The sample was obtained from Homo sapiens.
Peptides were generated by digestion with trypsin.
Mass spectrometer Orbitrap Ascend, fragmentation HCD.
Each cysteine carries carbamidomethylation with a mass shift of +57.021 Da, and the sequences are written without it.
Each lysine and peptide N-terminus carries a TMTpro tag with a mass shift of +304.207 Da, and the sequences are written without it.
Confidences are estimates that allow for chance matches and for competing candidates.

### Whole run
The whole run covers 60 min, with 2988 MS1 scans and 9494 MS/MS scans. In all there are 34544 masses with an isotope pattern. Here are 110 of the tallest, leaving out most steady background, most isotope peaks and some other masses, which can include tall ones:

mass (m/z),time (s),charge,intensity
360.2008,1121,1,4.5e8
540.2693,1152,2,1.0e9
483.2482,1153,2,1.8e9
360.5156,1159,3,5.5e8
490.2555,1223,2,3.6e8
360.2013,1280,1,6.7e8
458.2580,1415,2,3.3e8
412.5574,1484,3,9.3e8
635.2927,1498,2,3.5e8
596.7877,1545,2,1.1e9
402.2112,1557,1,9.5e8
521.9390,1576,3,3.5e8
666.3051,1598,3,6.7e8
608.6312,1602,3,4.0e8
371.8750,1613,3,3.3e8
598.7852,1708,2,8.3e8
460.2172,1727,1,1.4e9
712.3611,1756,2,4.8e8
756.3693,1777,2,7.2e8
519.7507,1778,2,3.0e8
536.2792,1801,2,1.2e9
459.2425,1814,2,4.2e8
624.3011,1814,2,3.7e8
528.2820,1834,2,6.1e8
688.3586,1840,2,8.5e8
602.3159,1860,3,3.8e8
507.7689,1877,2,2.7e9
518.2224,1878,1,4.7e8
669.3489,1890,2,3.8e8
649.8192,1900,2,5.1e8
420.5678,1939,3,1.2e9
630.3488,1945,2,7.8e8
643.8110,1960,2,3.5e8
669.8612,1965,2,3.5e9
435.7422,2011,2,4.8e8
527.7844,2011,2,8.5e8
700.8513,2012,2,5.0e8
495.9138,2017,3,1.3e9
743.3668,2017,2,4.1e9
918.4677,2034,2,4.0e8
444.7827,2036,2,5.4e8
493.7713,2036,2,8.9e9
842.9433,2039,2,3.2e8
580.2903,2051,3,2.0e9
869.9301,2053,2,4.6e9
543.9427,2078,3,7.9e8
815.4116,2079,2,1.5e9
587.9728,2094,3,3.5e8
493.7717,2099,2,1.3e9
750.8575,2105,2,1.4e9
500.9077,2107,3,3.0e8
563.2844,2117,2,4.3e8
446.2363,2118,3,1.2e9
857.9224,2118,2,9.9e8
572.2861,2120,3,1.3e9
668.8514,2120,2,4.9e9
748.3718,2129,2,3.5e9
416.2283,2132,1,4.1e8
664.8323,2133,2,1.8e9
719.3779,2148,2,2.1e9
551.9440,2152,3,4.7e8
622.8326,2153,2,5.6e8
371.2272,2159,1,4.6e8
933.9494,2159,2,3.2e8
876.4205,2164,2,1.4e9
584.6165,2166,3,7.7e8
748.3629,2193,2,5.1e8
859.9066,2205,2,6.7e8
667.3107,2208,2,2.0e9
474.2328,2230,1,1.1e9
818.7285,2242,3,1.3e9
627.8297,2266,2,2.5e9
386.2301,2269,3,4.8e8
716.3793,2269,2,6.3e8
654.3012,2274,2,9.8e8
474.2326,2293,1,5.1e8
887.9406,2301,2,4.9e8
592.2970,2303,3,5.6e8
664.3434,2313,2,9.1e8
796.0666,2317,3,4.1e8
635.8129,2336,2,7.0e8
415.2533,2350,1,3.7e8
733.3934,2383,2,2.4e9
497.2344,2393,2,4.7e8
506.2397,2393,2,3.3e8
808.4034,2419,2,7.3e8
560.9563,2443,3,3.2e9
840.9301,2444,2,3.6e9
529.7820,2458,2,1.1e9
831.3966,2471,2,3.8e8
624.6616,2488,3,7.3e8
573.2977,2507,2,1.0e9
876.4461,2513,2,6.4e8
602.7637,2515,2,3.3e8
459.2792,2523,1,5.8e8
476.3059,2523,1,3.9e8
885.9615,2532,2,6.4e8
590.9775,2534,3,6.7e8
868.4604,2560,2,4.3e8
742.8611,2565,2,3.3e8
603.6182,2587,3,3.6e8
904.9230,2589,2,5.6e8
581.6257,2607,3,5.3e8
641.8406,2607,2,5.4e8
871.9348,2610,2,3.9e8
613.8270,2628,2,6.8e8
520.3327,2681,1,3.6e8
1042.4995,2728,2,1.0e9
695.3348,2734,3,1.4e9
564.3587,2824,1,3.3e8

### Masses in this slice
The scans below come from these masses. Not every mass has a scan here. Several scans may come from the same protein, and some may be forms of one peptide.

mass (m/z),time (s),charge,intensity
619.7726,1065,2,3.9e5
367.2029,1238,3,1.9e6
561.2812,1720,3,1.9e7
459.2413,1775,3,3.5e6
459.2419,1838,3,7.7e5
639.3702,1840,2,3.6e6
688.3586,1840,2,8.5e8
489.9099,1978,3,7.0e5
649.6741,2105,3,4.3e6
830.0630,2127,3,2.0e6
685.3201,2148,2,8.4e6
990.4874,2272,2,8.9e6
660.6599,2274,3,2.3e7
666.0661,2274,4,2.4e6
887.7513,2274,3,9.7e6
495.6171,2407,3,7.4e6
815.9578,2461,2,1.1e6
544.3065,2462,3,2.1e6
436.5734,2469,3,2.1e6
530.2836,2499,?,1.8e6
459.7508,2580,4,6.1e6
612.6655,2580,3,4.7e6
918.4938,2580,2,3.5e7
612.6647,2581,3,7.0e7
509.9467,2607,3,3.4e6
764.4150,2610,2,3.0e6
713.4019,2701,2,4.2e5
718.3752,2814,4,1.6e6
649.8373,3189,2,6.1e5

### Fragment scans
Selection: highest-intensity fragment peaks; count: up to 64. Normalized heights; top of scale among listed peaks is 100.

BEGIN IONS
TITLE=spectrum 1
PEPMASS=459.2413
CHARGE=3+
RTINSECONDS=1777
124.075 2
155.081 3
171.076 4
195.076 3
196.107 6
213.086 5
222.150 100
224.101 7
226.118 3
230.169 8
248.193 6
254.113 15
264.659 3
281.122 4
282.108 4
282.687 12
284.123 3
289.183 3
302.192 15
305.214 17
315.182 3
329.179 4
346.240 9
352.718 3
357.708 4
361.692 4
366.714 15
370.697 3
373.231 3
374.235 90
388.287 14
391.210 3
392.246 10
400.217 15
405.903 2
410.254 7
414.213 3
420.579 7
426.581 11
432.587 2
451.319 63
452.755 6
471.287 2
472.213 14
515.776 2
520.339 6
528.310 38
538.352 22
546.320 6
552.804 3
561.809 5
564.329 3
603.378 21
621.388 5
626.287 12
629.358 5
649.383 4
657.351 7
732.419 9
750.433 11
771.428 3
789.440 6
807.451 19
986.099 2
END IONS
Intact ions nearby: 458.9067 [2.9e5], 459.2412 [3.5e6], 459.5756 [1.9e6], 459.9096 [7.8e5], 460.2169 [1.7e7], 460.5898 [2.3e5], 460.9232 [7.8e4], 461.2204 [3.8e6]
Peptide call: S(ph)PGDPSK 0.85; alternatively S(ph)PGPDSK 0.15
The order of two neighbouring residues is in doubt.
Marked peaks under the best match:
* 305.214 = whole tag
* 366.714 = y4-H2O^2+
* 426.581 = parent-H3PO4^3+
* 451.319 = y1
* 452.755 = y6^2+
* 471.287 = b2-H3PO4
* 472.213 = b1
* 520.339 = y2-H2O
* 528.310 = b3-H3PO4
* 538.352 = y2
* 626.287 = b3
* 732.419 = y4-H2O
* 750.433 = y4
* 789.440 = y5-H2O
* 807.451 = y5

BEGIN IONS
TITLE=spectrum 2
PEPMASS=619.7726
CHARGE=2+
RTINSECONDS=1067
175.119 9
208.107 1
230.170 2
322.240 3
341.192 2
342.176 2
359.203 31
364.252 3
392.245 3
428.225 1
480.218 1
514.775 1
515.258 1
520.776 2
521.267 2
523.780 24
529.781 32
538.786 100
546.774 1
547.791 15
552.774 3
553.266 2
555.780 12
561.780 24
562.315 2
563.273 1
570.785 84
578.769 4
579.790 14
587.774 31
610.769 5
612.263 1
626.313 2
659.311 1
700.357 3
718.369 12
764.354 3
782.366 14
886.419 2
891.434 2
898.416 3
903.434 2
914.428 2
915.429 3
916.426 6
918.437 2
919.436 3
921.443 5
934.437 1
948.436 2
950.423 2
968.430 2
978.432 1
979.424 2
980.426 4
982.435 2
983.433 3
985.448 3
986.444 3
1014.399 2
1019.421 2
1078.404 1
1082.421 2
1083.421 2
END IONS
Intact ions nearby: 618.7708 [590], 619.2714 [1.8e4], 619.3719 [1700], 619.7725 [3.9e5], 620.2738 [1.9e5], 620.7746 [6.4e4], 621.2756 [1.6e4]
Peptide call: SM(ox)SSS(ph)PSR 0.95
Marked peaks:
* 175.119 = y1
* 341.192 = y3-H2O
* 342.176 = y3-NH3
* 359.203 = y3
* 364.252 = a1
* 392.245 = b1
* 428.225 = y4-H3PO4
* 515.258 = y5-H3PO4
* 521.267 = b2-H2O
* 562.315 = b3-CH4SO
* 570.785 = parent-H3PO4^2+
* 587.774 = parent-CH4SO^2+
* 610.769 = parent-H2O^2+
* 626.313 = b3
* 782.366 = b5-H3PO4

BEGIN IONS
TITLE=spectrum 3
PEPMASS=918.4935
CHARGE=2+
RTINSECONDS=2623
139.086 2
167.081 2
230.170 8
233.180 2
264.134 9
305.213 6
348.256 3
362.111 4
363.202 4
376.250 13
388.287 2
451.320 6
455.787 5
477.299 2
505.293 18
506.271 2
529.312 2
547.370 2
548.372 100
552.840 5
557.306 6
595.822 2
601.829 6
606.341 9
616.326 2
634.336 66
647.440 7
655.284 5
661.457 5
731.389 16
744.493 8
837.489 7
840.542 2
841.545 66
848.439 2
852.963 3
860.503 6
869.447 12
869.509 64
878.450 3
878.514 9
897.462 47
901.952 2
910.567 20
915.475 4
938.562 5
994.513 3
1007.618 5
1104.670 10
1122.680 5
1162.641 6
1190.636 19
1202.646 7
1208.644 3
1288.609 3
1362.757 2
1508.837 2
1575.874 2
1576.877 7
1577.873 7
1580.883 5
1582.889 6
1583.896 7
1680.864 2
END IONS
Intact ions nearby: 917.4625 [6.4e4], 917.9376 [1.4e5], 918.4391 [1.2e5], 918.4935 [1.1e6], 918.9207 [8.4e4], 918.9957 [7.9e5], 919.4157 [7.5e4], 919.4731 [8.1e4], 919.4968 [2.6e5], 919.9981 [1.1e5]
Peptide call: AEEPPS(ph)PPVPK 0.99
Marked peaks:
* 305.213 = whole tag
* 348.256 = a1
* 362.111 = int. PPS(ph)
* 376.250 = b1
* 451.320 = y1
* 455.787 = y6-H3PO4^2+
* 477.299 = a2
* 505.293 = b2
* 548.372 = y2
* 552.840 = y8-H3PO4^2+
* 601.829 = y8^2+
* 606.341 = a3
* 616.326 = b3-H2O
* 634.336 = b3
* 647.440 = y3
* 655.284 = int. PPS(ph)PPV
* 731.389 = b4
* 744.493 = y4
* 841.545 = y5
* 869.509 = parent-H3PO4^2+
* 897.462 = b6-H3PO4
* 910.567 = y6-H3PO4
* 994.513 = b7-H3PO4
* 1007.618 = y7-H3PO4
* 1104.670 = y8-H3PO4
* 1190.636 = b9-H3PO4
* 1202.646 = y8
* 1288.609 = b9
* 1362.757 = y10-H3PO4

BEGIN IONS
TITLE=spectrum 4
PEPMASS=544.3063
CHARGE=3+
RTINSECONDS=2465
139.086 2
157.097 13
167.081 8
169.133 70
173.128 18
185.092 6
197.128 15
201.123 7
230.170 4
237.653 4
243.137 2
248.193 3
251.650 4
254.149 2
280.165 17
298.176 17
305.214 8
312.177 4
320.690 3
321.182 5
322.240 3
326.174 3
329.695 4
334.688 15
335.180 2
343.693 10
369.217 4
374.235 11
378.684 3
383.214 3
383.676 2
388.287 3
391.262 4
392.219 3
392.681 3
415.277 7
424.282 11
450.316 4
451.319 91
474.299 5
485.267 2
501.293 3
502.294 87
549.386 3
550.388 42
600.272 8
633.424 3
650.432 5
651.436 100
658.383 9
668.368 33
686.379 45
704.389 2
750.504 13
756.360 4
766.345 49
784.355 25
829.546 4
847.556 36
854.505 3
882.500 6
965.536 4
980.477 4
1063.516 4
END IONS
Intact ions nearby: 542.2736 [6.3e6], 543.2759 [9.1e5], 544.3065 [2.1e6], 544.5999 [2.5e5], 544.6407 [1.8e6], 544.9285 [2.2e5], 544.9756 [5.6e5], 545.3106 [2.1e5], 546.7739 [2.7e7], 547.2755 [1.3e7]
Peptide call: S(ph)QPSPVTVK 0.99
Marked peaks:
* 157.097 = int. PS-CO
* 167.081 = int. PS-H2O
* 169.133 = int. PV-CO
* 173.128 = int. VT-CO
* 185.092 = int. PS
* 197.128 = int. PV
* 201.123 = int. VT
* 280.165 = int. PVT-H2O
* 298.176 = int. PVT
* 305.214 = whole tag
* 415.277 = y5-H2O^2+
* 424.282 = y5^2+
* 451.319 = y1
* 502.294 = b2-H3PO4
* 550.388 = y2
* 600.272 = b2
* 633.424 = y3-H2O
* 651.436 = y3
* 686.379 = b4-H3PO4
* 750.504 = y4
* 756.360 = a4
* 766.345 = b4-H2O
* 784.355 = b4
* 829.546 = y5-H2O
* 847.556 = y5
* 882.500 = b6-H3PO4
* 980.477 = b6
* 1063.516 = b7-H2O

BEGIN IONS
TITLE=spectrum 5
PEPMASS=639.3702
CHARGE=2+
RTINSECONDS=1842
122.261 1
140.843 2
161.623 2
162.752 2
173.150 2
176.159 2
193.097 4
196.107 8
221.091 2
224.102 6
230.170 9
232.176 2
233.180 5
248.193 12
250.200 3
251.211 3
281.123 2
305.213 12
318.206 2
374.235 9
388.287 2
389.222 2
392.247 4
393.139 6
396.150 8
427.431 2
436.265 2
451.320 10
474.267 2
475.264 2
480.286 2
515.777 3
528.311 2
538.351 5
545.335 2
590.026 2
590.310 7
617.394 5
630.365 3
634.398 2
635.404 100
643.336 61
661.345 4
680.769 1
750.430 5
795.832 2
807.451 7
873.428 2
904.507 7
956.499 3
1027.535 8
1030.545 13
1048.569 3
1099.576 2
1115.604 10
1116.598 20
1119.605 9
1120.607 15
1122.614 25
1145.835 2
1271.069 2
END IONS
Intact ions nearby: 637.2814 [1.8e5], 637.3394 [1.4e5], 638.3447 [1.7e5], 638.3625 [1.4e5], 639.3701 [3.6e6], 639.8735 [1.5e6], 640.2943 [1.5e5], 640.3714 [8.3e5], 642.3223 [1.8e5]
Compared with scan 1, this peptide measures about 97.98 Da lighter. Recurring here: that scan's y1, y2, y4 and y5. Moved by the same mass: scan 1's b1 to 374.235, b3 to 528.311.
Peptide call: S(-h2o)PGDPSK 0.90
Marked peaks:
* 305.213 = whole tag
* 374.235 = b1
* 451.320 = y1
* 528.311 = b3
* 538.351 = y2
* 617.394 = y3-H2O
* 630.365 = parent-H2O^2+
* 635.404 = y3
* 643.336 = b4
* 750.430 = y4
* 807.451 = y5
* 904.507 = y6

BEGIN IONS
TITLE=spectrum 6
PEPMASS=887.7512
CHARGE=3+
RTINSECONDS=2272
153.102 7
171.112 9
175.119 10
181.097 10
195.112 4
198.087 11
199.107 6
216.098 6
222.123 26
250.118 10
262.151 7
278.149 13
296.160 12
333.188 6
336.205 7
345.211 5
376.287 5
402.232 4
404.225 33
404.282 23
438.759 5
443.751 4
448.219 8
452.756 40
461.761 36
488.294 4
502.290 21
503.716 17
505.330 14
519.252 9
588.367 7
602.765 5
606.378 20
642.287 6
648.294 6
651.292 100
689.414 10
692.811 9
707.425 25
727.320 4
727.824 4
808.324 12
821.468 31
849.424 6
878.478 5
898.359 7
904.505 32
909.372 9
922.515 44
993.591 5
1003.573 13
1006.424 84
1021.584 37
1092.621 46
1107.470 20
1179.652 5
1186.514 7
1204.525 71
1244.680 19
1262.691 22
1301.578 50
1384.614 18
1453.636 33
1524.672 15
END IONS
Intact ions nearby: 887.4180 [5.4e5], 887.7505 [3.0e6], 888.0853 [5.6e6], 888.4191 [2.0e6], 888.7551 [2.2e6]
Peptide call: VTTTNTVAST(ph)PPTPTCEDAASR 0.99
Marked peaks:
* 171.112 = int. VA
* 175.119 = y1
* 181.097 = int. PT-H2O
* 195.112 = int. PP
* 198.087 = int. TN-H2O
* 199.107 = int. PT
* 216.098 = int. TN
* 262.151 = y2
* 278.149 = int. PPT-H2O
* 296.160 = int. PPT
* 333.188 = y3
* 376.287 = a1
* 404.225 = y4
* 404.282 = b1
* 503.716 = y9^2+
* 505.330 = b2
* 519.252 = y5
* 588.367 = b3-H2O
* 602.765 = y11^2+
* 606.378 = b3
* 642.287 = y12-H2O^2+
* 648.294 = y6
* 651.292 = y12^2+
* 689.414 = b4-H2O
* 692.811 = y13-H3PO4^2+
* 707.425 = b4
* 808.324 = y7
* 821.468 = b5
* 904.505 = b6-H2O
* 909.372 = y8
* 922.515 = b6
* 993.591 = a7
* 1003.573 = b7-H2O
* 1006.424 = y9
* 1021.584 = b7
* 1092.621 = b8
* 1107.470 = y10
* 1179.652 = b9
* 1186.514 = y11-H2O
* 1204.525 = y11
* 1262.691 = b10-H3PO4
* 1301.578 = y12
* 1384.614 = y13-H3PO4

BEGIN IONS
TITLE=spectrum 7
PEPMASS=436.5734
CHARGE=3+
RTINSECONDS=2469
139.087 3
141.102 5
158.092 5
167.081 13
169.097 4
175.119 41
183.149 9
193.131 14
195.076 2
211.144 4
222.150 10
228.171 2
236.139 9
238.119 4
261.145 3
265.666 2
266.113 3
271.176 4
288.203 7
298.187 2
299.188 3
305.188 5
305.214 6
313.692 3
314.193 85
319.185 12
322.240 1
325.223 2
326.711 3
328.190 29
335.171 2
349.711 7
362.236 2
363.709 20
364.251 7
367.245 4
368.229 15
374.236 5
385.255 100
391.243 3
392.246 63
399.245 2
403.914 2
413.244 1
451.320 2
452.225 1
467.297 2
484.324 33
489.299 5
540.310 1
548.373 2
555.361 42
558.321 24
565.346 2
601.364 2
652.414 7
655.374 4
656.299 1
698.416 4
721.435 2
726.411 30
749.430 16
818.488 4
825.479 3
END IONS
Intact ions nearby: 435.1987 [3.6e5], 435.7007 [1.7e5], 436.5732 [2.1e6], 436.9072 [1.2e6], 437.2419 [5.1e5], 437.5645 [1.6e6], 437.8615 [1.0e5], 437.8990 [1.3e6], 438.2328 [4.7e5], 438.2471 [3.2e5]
Peptide call: SPS(ph)PAVPLR 0.98
Marked peaks:
* 141.102 = int. PA-CO
* 158.092 = y1-NH3
* 169.097 = int. PA
* 175.119 = y1
* 183.149 = int. PL-CO
* 193.131 = y3^2+
* 211.144 = int. PL
* 271.176 = y2-NH3
* 288.203 = y2
* 305.214 = whole tag
* 326.711 = y6^2+
* 364.251 = a1
* 367.245 = y3-H2O
* 368.229 = y3-NH3
* 385.255 = y3
* 392.246 = b1
* 403.914 = parent-H3PO4^3+
* 467.297 = y4-NH3
* 484.324 = y4
* 489.299 = b2
* 555.361 = y5
* 558.321 = b3-H3PO4
* 652.414 = y6
* 655.374 = b4-H3PO4
* 656.299 = b3
* 721.435 = y7-H3PO4
* 726.411 = b5-H3PO4
* 818.488 = y8-H3PO4
* 825.479 = b6-H3PO4

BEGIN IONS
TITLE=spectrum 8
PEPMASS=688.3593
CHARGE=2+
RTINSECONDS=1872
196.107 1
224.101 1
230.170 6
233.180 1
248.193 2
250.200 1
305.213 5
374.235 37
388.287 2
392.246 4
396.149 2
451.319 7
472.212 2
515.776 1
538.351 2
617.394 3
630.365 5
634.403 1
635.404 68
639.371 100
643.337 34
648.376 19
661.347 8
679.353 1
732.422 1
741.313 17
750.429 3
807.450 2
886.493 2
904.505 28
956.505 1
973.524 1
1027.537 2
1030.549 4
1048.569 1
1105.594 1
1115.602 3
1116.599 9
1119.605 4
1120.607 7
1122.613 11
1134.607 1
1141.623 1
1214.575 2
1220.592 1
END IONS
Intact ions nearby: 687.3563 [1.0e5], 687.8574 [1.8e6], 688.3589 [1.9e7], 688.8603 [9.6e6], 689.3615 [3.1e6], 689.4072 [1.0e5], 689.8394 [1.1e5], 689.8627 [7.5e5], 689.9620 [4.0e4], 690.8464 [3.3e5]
Same neutral mass as scan 1, in a different charge state, but 2 min later. The peaks in common include scan 1's b1, y1, y2, y4 and y5.
Peptide call: S(ph)PGDPSK 0.99
Marked peaks:
* 305.213 = whole tag
* 451.319 = y1
* 472.212 = b1
* 538.351 = y2
* 617.394 = y3-H2O
* 635.404 = y3
* 639.371 = parent-H3PO4^2+
* 643.337 = b4-H3PO4
* 679.353 = parent-H2O^2+
* 732.422 = y4-H2O
* 741.313 = b4
* 750.429 = y4
* 807.450 = y5
* 886.493 = y6-H2O
* 904.505 = y6

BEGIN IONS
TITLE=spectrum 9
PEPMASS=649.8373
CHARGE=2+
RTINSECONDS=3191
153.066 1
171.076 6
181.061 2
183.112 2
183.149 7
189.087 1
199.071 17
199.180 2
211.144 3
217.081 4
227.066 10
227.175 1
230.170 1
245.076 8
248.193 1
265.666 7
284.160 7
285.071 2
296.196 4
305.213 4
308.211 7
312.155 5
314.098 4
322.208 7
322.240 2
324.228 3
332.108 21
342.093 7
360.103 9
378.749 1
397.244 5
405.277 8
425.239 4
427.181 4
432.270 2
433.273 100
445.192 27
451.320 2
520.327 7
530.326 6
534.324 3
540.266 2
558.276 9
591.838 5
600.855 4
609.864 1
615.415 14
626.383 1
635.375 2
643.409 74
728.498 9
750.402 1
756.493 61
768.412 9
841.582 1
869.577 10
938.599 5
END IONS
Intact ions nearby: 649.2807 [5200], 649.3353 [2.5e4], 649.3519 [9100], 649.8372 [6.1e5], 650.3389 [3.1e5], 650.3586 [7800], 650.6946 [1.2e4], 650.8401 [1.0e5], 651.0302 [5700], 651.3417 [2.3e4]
Peptide call: QPLLLS(ph)ED 0.90
Marked peaks:
* 183.149 = int. PL-CO
* 199.180 = int. LL-CO
* 211.144 = int. PL
* 227.175 = int. LL
* 245.076 = y2-H2O
* 305.213 = whole tag
* 324.228 = int. PLL
* 332.108 = y3-H3PO4
* 405.277 = a1
* 433.273 = b1
* 445.192 = y4-H3PO4
* 530.326 = b2
* 558.276 = y5-H3PO4
* 615.415 = a3
* 626.383 = b3-NH3
* 643.409 = b3
* 728.498 = a4
* 756.493 = b4
* 768.412 = y7-H3PO4
* 841.582 = a5
* 869.577 = b5
* 938.599 = b6-H3PO4

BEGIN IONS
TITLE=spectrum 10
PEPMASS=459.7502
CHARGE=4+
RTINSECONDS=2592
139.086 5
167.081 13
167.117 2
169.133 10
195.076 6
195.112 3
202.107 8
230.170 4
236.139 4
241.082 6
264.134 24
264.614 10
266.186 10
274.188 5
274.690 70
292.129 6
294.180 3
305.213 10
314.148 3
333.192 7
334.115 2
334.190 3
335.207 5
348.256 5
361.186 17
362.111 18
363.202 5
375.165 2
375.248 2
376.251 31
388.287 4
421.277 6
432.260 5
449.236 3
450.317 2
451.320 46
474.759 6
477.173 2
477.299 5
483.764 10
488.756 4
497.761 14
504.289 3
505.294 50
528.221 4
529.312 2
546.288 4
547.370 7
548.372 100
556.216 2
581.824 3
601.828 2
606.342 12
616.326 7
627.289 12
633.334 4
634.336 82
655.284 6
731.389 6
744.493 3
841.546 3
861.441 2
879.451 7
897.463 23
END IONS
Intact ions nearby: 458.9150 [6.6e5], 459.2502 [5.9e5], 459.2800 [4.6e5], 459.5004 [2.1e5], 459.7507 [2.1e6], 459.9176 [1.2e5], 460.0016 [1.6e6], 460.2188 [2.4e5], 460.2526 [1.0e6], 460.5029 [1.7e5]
The same neutral mass as scan 3, in a different charge state. The peaks in common include that scan's b2, b3, b4, y1, y2, y4, y5 and y8^2+.
Peptide call: AEEPPS(ph)PPVPK 0.99
Marked peaks:
* 167.117 = int. PP-CO
* 195.112 = int. PP
* 274.690 = y2^2+
* 294.180 = int. PPV
* 305.213 = whole tag
* 348.256 = a1
* 362.111 = int. PPS(ph)
* 376.251 = b1
* 421.277 = y5^2+
* 451.320 = y1
* 477.299 = a2
* 505.294 = b2
* 548.372 = y2
* 556.216 = int. PPS(ph)PP
* 601.828 = y8^2+
* 606.342 = a3
* 616.326 = b3-H2O
* 634.336 = b3
* 655.284 = int. PPS(ph)PPV
* 731.389 = b4
* 744.493 = y4
* 841.546 = y5
* 897.463 = b6-H3PO4

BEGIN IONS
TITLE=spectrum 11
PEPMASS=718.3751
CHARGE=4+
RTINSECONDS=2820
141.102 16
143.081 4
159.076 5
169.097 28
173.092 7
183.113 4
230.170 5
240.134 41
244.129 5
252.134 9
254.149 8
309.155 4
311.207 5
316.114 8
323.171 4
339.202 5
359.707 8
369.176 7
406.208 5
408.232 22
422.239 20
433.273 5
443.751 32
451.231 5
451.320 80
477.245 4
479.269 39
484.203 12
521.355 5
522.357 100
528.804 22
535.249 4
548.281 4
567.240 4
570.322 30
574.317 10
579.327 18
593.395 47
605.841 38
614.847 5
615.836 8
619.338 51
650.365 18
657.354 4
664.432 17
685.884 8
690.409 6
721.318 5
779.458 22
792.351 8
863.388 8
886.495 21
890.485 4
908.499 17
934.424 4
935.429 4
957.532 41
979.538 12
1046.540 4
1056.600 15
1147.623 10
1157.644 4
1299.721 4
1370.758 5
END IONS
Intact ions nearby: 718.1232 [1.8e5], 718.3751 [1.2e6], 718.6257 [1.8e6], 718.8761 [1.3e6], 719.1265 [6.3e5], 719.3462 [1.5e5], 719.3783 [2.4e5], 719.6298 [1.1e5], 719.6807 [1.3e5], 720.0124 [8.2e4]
Peptide call: QADVPAAVTAAAATT(ph)PAAEDAAAK 0.95
Marked peaks:
* 141.102 = int. PA-CO
* 143.081 = int. AA
* 169.097 = int. PA
* 173.092 = int. TA
* 240.134 = int. PAA
* 244.129 = int. TAA
* 316.114 = int. AED
* 339.202 = int. VPAA
* 369.176 = int. PAAE
* 433.273 = b1
* 451.320 = y1
* 484.203 = int. PAAED
* 522.357 = y2
* 574.317 = y9^2+
* 593.395 = y3
* 615.836 = y10-H3PO4^2+
* 619.338 = b3
* 664.432 = y4
* 779.458 = y5
* 886.495 = b6
* 890.485 = y6-H2O
* 908.499 = y6
* 957.532 = b7
* 979.538 = y7
* 1056.600 = b8
* 1147.623 = y9
* 1157.644 = b9
* 1299.721 = b11
* 1370.758 = b12

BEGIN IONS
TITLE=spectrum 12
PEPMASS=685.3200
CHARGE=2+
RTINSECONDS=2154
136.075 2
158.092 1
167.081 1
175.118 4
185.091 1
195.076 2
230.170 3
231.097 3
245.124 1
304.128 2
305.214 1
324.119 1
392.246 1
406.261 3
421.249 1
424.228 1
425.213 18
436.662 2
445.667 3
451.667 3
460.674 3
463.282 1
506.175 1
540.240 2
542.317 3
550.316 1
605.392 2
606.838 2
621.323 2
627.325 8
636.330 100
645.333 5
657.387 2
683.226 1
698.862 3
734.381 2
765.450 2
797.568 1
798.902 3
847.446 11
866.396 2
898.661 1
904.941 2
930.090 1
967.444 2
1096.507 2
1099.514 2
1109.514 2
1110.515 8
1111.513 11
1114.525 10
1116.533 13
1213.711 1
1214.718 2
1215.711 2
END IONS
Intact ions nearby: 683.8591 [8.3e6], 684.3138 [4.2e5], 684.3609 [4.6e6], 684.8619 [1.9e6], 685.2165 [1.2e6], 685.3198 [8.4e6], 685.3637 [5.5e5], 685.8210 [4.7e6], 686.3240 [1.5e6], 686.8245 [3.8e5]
Peptide call: TGSLS(ph)DYSR 0.98
Marked peaks:
* 136.075 = imm(Y)
* 158.092 = y1-NH3
* 175.118 = y1
* 245.124 = y2-NH3
* 305.214 = whole tag
* 406.261 = b1
* 425.213 = y3
* 445.667 = y7-NH3^2+
* 463.282 = b2
* 540.240 = y4
* 550.316 = b3
* 636.330 = parent-H3PO4^2+
* 847.446 = b6-H3PO4
* 866.396 = y8-H3PO4

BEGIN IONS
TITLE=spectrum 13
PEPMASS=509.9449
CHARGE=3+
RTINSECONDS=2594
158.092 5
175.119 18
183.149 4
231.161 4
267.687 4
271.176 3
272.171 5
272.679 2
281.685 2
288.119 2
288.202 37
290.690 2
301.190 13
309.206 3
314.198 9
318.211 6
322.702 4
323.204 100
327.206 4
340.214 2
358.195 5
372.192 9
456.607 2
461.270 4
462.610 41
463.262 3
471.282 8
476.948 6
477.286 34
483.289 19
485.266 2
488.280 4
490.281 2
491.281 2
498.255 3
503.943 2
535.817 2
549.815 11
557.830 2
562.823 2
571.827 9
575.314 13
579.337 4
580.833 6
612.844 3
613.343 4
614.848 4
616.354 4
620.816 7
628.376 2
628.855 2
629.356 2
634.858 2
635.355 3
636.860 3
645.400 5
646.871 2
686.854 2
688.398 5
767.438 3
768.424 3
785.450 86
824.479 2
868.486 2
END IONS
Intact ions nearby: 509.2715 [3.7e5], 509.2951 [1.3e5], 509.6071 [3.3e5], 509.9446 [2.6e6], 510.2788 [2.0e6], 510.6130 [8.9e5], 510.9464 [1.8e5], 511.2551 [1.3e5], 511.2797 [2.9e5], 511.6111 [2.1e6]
Peptide call: RTT(ph)PLSAEIR 0.90; alternatively RT(ph)TPLSAEIR 0.10
The doubt is over which residue is modified.
Marked peaks under the best match:
* 158.092 = y1-NH3
* 175.119 = y1
* 231.161 = b1^2+
* 271.176 = y2-NH3
* 272.679 = b2-H2O^2+
* 281.685 = b2^2+
* 288.119 = int. SAE
* 288.202 = y2
* 323.204 = b3-H3PO4^2+
* 372.192 = b3^2+
* 477.286 = parent-H3PO4^3+
* 488.280 = y4
* 498.255 = int. PLSAE
* 503.943 = parent-H2O^3+
* 571.827 = b8-H3PO4^2+
* 575.314 = y5
* 620.816 = b8^2+
* 645.400 = b3-H3PO4
* 688.398 = y6
* 767.438 = y7-H2O
* 768.424 = y7-NH3
* 785.450 = y7
* 868.486 = y8-H3PO4

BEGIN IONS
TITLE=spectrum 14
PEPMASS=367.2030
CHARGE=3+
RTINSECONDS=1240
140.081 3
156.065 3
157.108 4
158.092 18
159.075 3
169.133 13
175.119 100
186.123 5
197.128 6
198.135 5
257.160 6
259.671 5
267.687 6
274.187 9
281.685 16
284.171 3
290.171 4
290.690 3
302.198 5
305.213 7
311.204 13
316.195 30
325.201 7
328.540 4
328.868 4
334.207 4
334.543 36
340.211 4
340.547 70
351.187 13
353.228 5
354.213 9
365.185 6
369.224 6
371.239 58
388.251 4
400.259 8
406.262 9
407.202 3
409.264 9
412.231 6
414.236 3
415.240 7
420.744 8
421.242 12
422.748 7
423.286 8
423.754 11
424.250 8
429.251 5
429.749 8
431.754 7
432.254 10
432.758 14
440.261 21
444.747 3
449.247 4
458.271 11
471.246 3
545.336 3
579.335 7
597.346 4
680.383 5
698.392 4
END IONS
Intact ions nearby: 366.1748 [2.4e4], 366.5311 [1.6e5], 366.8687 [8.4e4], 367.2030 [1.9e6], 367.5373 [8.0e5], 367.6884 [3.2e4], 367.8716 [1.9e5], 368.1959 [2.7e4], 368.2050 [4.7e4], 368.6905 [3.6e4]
Peptide call: no reliable match

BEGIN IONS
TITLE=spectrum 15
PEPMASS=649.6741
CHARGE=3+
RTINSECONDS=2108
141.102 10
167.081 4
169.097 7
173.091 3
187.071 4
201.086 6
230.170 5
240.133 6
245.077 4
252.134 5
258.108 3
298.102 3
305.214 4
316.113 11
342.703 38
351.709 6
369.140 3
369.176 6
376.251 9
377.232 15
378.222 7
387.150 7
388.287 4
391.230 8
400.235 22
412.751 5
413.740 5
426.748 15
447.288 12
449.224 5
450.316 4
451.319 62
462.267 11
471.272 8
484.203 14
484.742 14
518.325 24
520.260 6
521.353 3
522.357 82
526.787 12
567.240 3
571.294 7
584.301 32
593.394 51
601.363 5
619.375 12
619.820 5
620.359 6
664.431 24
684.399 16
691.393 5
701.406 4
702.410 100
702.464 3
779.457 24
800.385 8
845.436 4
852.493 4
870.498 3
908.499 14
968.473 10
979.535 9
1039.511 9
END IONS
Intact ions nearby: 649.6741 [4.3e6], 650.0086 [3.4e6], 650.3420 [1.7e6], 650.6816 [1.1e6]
Against scan 11, the neutral mass is about 923.47 Da lighter. Shared peaks include that scan's y1, y2, y3, y4, y5, y6 and y7. Moved by the same mass: that scan's b11 to 376.251 (b1 here), b12 to 447.288 (b2 here).
Peptide call: AAATT(ph)PAAEDAAAK 0.95
Marked peaks:
* 141.102 = int. PA-CO
* 169.097 = int. PA
* 173.091 = int. AT
* 187.071 = int. DA
* 201.086 = int. AE
* 240.133 = int. PAA
* 245.077 = int. ED
* 258.108 = int. DAA
* 298.102 = int. AED-H2O
* 305.214 = whole tag
* 316.113 = int. AED
* 369.176 = int. PAAE
* 376.251 = b1
* 387.150 = int. AAED
* 447.288 = b2
* 451.319 = y1
* 484.203 = int. PAAED
* 518.325 = b3
* 522.357 = y2
* 593.394 = y3
* 601.363 = b4-H2O
* 619.375 = b4
* 664.431 = y4
* 702.410 = b5-H3PO4
* 779.457 = y5
* 800.385 = b5
* 870.498 = b7-H3PO4
* 908.499 = y6
* 968.473 = b7
* 979.535 = y7
* 1039.511 = b8

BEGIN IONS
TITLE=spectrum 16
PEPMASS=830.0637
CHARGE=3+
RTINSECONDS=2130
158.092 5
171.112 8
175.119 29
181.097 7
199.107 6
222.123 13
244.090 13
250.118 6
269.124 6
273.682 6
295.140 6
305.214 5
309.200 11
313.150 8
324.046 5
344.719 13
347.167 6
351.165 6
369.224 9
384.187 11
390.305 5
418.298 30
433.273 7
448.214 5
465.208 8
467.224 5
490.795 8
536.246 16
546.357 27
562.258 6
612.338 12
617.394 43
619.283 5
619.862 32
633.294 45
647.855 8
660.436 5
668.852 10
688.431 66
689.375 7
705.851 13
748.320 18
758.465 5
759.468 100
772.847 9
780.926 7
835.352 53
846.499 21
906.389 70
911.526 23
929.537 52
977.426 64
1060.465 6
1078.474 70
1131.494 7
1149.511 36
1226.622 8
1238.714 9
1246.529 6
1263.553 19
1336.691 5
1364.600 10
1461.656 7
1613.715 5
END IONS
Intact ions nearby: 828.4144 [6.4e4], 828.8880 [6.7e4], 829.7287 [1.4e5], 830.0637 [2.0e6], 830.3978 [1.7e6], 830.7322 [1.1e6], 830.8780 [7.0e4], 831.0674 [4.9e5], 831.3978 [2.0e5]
Peptide call: IQAAAST(ph)PTNATAASDANTGDR 0.90
Marked peaks:
* 158.092 = y1-NH3
* 171.112 = int. PT-CO
* 175.119 = y1
* 181.097 = int. PT-H2O
* 199.107 = int. PT
* 295.140 = int. PTN-H2O
* 305.214 = whole tag
* 313.150 = int. PTN
* 347.167 = y3
* 384.187 = int. PTNA
* 390.305 = a1
* 418.298 = b1
* 448.214 = y4
* 546.357 = b2
* 562.258 = y5
* 617.394 = b3
* 633.294 = y6
* 660.436 = a4
* 688.431 = b4
* 748.320 = y7
* 759.468 = b5
* 772.847 = y16-H3PO4^2+
* 835.352 = y8
* 846.499 = b6
* 906.389 = y9
* 929.537 = b7-H3PO4
* 977.426 = y10
* 1060.465 = y11-H2O
* 1078.474 = y11
* 1131.494 = y12-H2O
* 1149.511 = y12
* 1246.529 = y13-NH3
* 1263.553 = y13
* 1364.600 = y14
* 1461.656 = y15

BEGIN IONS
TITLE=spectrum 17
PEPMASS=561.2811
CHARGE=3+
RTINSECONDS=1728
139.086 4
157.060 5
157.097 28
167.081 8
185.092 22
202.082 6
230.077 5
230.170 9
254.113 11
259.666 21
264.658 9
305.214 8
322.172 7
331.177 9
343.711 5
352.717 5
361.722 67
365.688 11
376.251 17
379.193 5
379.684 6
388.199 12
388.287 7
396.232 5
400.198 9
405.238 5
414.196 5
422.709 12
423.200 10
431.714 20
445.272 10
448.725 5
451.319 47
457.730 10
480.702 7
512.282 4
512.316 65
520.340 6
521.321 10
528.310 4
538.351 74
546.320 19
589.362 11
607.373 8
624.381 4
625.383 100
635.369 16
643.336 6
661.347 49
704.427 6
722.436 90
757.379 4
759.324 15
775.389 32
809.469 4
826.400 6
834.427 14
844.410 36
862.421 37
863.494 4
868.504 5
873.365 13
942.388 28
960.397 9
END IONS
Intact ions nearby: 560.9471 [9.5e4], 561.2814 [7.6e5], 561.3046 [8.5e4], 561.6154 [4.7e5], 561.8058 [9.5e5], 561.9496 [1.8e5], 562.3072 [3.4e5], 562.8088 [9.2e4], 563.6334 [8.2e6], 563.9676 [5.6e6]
Peptide call: AS(ph)TDNSPSSK 0.80; alternatively AST(ph)DNSPSSK 0.15
The doubt is over which residue is modified.
Marked peaks under the best match:
* 157.097 = int. SP-CO
* 167.081 = int. SP-H2O
* 185.092 = int. SP
* 202.082 = int. NS
* 230.077 = int. DN
* 305.214 = whole tag
* 352.717 = y4-H2O^2+
* 361.722 = y4^2+
* 376.251 = b1
* 396.232 = y5-H2O^2+
* 405.238 = y5^2+
* 445.272 = b2-H3PO4
* 451.319 = y1
* 520.340 = y2-H2O
* 521.321 = y2-NH3
* 538.351 = y2
* 546.320 = b3-H3PO4
* 607.373 = y3-H2O
* 625.383 = y3
* 661.347 = b4-H3PO4
* 704.427 = y4-H2O
* 722.436 = y4
* 759.324 = b4
* 775.389 = b5-H3PO4
* 809.469 = y5
* 862.421 = b6-H3PO4
* 873.365 = b5
* 942.388 = b6-H2O
* 960.397 = b6

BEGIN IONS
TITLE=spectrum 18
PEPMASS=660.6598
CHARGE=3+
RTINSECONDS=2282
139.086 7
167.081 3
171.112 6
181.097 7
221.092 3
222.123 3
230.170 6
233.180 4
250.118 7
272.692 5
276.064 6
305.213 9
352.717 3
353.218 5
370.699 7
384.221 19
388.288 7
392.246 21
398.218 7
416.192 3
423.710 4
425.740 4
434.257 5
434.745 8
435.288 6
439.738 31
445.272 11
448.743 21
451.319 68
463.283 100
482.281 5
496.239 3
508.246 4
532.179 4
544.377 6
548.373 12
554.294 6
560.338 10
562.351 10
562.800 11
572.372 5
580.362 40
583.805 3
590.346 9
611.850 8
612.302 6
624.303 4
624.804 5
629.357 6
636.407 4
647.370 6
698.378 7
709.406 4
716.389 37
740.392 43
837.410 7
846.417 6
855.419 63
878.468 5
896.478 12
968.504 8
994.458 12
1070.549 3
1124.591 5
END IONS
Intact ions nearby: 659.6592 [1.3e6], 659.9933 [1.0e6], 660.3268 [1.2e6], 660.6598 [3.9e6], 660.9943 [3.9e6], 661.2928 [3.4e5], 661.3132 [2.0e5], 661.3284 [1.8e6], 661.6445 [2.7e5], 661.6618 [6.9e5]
Peptide call: SAPSS(ph)PTLDCEK 0.95
Marked peaks:
* 276.064 = int. DC
* 305.213 = whole tag
* 370.699 = y3^2+
* 392.246 = b1
* 435.288 = a2
* 445.272 = b2-H2O
* 451.319 = y1
* 463.283 = b2
* 560.338 = b3
* 562.351 = y2-H2O
* 580.362 = y2
* 583.805 = y7^2+
* 629.357 = b4-H2O
* 647.370 = b4
* 716.389 = b5-H3PO4
* 740.392 = y3
* 837.410 = y4-H2O
* 855.419 = y4
* 968.504 = y5
* 994.458 = b7-H2O

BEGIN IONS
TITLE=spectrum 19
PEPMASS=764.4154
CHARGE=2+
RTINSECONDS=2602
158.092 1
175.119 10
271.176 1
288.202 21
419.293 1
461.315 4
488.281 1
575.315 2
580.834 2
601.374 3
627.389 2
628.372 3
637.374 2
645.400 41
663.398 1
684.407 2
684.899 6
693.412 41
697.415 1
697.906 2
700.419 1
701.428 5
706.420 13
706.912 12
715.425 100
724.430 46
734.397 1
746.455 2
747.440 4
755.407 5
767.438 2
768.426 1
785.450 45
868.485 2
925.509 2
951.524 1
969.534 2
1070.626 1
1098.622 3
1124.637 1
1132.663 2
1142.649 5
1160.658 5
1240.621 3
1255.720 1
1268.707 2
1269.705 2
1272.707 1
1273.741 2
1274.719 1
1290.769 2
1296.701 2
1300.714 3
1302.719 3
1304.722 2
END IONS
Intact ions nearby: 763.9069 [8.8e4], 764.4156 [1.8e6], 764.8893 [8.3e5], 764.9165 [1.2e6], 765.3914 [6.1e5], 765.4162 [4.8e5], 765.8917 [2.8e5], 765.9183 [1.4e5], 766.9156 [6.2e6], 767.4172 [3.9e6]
Same neutral mass as scan 13, at another charge and at about the same time. Recurring here: scan 13's y1, y2, y4, y5 and y7.
Peptide call: RTT(ph)PLSAEIR 0.98
Marked peaks:
* 158.092 = y1-NH3
* 175.119 = y1
* 271.176 = y2-NH3
* 288.202 = y2
* 461.315 = b1
* 488.281 = y4
* 575.315 = y5
* 628.372 = b9-H3PO4^2+
* 645.400 = b3-H3PO4
* 715.425 = parent-H3PO4^2+
* 755.407 = parent-H2O^2+
* 767.438 = y7-H2O
* 768.426 = y7-NH3
* 785.450 = y7
* 868.485 = y8-H3PO4
* 969.534 = y9-H3PO4
* 1142.649 = b8-H3PO4
* 1240.621 = b8
* 1255.720 = b9-H3PO4

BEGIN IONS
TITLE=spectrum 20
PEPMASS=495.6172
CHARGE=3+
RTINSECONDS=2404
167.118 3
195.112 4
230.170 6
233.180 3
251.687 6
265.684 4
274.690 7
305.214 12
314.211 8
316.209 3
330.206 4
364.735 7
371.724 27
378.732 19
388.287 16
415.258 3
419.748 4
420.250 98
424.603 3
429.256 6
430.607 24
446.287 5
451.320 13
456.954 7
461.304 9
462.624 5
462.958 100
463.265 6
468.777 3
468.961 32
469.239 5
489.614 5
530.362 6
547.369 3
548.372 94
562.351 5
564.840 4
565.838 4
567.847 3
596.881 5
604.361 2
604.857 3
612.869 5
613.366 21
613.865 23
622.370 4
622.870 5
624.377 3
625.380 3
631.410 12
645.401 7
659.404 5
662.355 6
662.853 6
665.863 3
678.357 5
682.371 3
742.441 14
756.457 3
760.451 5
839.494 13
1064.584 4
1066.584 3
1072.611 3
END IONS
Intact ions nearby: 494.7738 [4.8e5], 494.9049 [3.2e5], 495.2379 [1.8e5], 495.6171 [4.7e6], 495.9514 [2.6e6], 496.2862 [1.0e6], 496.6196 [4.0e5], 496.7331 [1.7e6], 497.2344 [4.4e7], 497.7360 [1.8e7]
Peptide call: GSPLPT(ph)PK 0.99
Marked peaks:
* 274.690 = y2^2+
* 305.214 = whole tag
* 316.209 = y3-H3PO4^2+
* 364.735 = y4-H3PO4^2+
* 451.320 = y1
* 462.958 = parent-H3PO4^3+
* 489.614 = parent-H2O^3+
* 530.362 = y2-H2O
* 548.372 = y2
* 631.410 = y3-H3PO4
* 659.404 = b4
* 756.457 = b5
* 839.494 = b6-H3PO4

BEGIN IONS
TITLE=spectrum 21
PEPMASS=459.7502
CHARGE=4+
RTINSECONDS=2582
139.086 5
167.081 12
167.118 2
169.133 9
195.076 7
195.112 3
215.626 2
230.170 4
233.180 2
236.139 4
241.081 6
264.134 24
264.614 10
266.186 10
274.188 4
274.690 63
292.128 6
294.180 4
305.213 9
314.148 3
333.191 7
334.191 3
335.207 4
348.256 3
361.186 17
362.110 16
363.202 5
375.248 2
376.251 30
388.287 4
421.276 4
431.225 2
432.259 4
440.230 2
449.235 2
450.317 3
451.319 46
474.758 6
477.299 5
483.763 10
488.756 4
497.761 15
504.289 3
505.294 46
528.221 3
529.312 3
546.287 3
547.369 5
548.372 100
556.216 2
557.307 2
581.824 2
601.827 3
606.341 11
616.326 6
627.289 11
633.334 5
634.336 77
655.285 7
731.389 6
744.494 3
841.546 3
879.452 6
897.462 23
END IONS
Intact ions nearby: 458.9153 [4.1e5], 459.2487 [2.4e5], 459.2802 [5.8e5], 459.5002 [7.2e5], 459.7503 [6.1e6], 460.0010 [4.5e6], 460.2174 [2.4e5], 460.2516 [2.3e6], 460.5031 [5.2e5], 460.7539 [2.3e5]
The same precursor as scan 10 and at about the same time. Recurring here: that scan's b4, y1, y2, y2^2+, y4, y5, y5^2+ and y8^2+.
Peptide call: AEEPPS(ph)PPVPK 0.99
Marked peaks:
* 167.118 = int. PP-CO
* 195.112 = int. PP
* 274.690 = y2^2+
* 294.180 = int. PPV
* 305.213 = whole tag
* 348.256 = a1
* 362.110 = int. PPS(ph)
* 376.251 = b1
* 421.276 = y5^2+
* 451.319 = y1
* 477.299 = a2
* 505.294 = b2
* 548.372 = y2
* 556.216 = int. PPS(ph)PP
* 601.827 = y8^2+
* 606.341 = a3
* 616.326 = b3-H2O
* 634.336 = b3
* 655.285 = int. PPS(ph)PPV
* 731.389 = b4
* 744.494 = y4
* 841.546 = y5
* 897.462 = b6-H3PO4

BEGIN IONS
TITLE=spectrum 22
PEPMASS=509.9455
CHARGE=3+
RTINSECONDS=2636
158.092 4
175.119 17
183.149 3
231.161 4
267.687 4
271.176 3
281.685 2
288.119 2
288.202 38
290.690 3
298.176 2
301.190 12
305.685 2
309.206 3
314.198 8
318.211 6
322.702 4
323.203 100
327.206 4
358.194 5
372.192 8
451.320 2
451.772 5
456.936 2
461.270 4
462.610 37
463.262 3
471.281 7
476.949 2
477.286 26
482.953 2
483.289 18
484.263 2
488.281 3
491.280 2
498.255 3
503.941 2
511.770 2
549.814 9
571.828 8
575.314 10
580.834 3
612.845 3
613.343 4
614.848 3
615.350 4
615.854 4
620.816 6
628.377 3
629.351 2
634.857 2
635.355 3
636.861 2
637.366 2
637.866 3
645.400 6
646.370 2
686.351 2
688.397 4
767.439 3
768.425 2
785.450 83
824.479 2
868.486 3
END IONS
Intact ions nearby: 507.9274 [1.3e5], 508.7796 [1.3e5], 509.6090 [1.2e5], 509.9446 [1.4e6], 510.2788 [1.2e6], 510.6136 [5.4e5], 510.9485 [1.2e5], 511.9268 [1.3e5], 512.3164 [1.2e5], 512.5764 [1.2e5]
The same neutral mass as scan 19, in a different charge state. The peaks in common include scan 19's y1, y2, y4, y5 and y7.
Peptide call: RTT(ph)PLSAEIR 0.98
Marked peaks:
* 158.092 = y1-NH3
* 175.119 = y1
* 231.161 = b1^2+
* 271.176 = y2-NH3
* 281.685 = b2^2+
* 288.119 = int. SAE
* 288.202 = y2
* 298.176 = int. PLS
* 323.203 = b3-H3PO4^2+
* 372.192 = b3^2+
* 477.286 = parent-H3PO4^3+
* 488.281 = y4
* 498.255 = int. PLSAE
* 503.941 = parent-H2O^3+
* 511.770 = b6-H2O^2+
* 571.828 = b8-H3PO4^2+
* 575.314 = y5
* 620.816 = b8^2+
* 645.400 = b3-H3PO4
* 688.397 = y6
* 767.439 = y7-H2O
* 768.425 = y7-NH3
* 785.450 = y7
* 868.486 = y8-H3PO4

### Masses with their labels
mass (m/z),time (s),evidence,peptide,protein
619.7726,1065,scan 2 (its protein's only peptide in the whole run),SM(ox)SSS(ph)PSR,RICTOR (rests on one peptide)
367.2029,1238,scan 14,unknown,-
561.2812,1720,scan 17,AS(ph)TDNSPSSK (site uncertain),GAP43
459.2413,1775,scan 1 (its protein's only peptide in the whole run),S(ph)PGDPSK,TPPP (rests on one peptide)
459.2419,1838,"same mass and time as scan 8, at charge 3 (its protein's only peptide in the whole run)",S(ph)PGDPSK,TPPP (rests on one peptide)
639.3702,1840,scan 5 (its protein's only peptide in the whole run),S(-h2o)PGDPSK,TPPP (rests on one peptide)
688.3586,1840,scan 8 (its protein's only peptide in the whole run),S(ph)PGDPSK,TPPP (rests on one peptide)
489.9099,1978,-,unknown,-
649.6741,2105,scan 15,AAATT(ph)PAAEDAAAK,GAP43
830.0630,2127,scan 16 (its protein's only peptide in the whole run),IQAAAST(ph)PTNATAASDANTGDR,GSK3B (rests on one peptide)
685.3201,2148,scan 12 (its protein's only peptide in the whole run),TGSLS(ph)DYSR,KLF13 (rests on one peptide)
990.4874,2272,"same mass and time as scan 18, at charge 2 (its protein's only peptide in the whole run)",SAPSS(ph)PTLDCEK,NDEL1 (rests on one peptide)
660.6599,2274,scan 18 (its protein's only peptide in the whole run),SAPSS(ph)PTLDCEK,NDEL1 (rests on one peptide)
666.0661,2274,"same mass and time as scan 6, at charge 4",VTTTNTVAST(ph)PPTPTCEDAASR,DCAF5
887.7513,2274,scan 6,VTTTNTVAST(ph)PPTPTCEDAASR,DCAF5
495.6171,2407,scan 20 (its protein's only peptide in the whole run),GSPLPT(ph)PK,BRSK2 (rests on one peptide)
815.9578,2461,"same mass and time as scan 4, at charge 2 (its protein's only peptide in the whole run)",S(ph)QPSPVTVK,TTC28 (rests on one peptide)
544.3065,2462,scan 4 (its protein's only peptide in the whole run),S(ph)QPSPVTVK,TTC28 (rests on one peptide)
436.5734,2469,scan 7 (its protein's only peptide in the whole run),SPS(ph)PAVPLR,NFRKB (rests on one peptide)
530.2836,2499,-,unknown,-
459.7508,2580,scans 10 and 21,AEEPPS(ph)PPVPK,DCAF5
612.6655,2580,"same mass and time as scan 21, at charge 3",AEEPPS(ph)PPVPK,DCAF5
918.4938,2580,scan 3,AEEPPS(ph)PPVPK,DCAF5
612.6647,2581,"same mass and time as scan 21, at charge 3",AEEPPS(ph)PPVPK,DCAF5
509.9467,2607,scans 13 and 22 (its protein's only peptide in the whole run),RTT(ph)PLSAEIR,AUTS2 (rests on one peptide)
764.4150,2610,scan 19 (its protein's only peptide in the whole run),RTT(ph)PLSAEIR,AUTS2 (rests on one peptide)
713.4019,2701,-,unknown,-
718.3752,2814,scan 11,QADVPAAVTAAAATT(ph)PAAEDAAAK,GAP43
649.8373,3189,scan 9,QPLLLS(ph)ED,EIF3CL (or a close relative)

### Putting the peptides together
- Scans 3, 6, 10 and 21: 2 peptides of DDB1- and CUL4-associated factor 5 (DCAF5, Q96JK2). These scans cover residues 488-509 and 789-799 of its 942 residues.
- Scans 11, 15 and 17: 3 peptides of Neuromodulin (GAP43, P17677). These scans cover residues 146-155 and 167-190 of its 238 residues.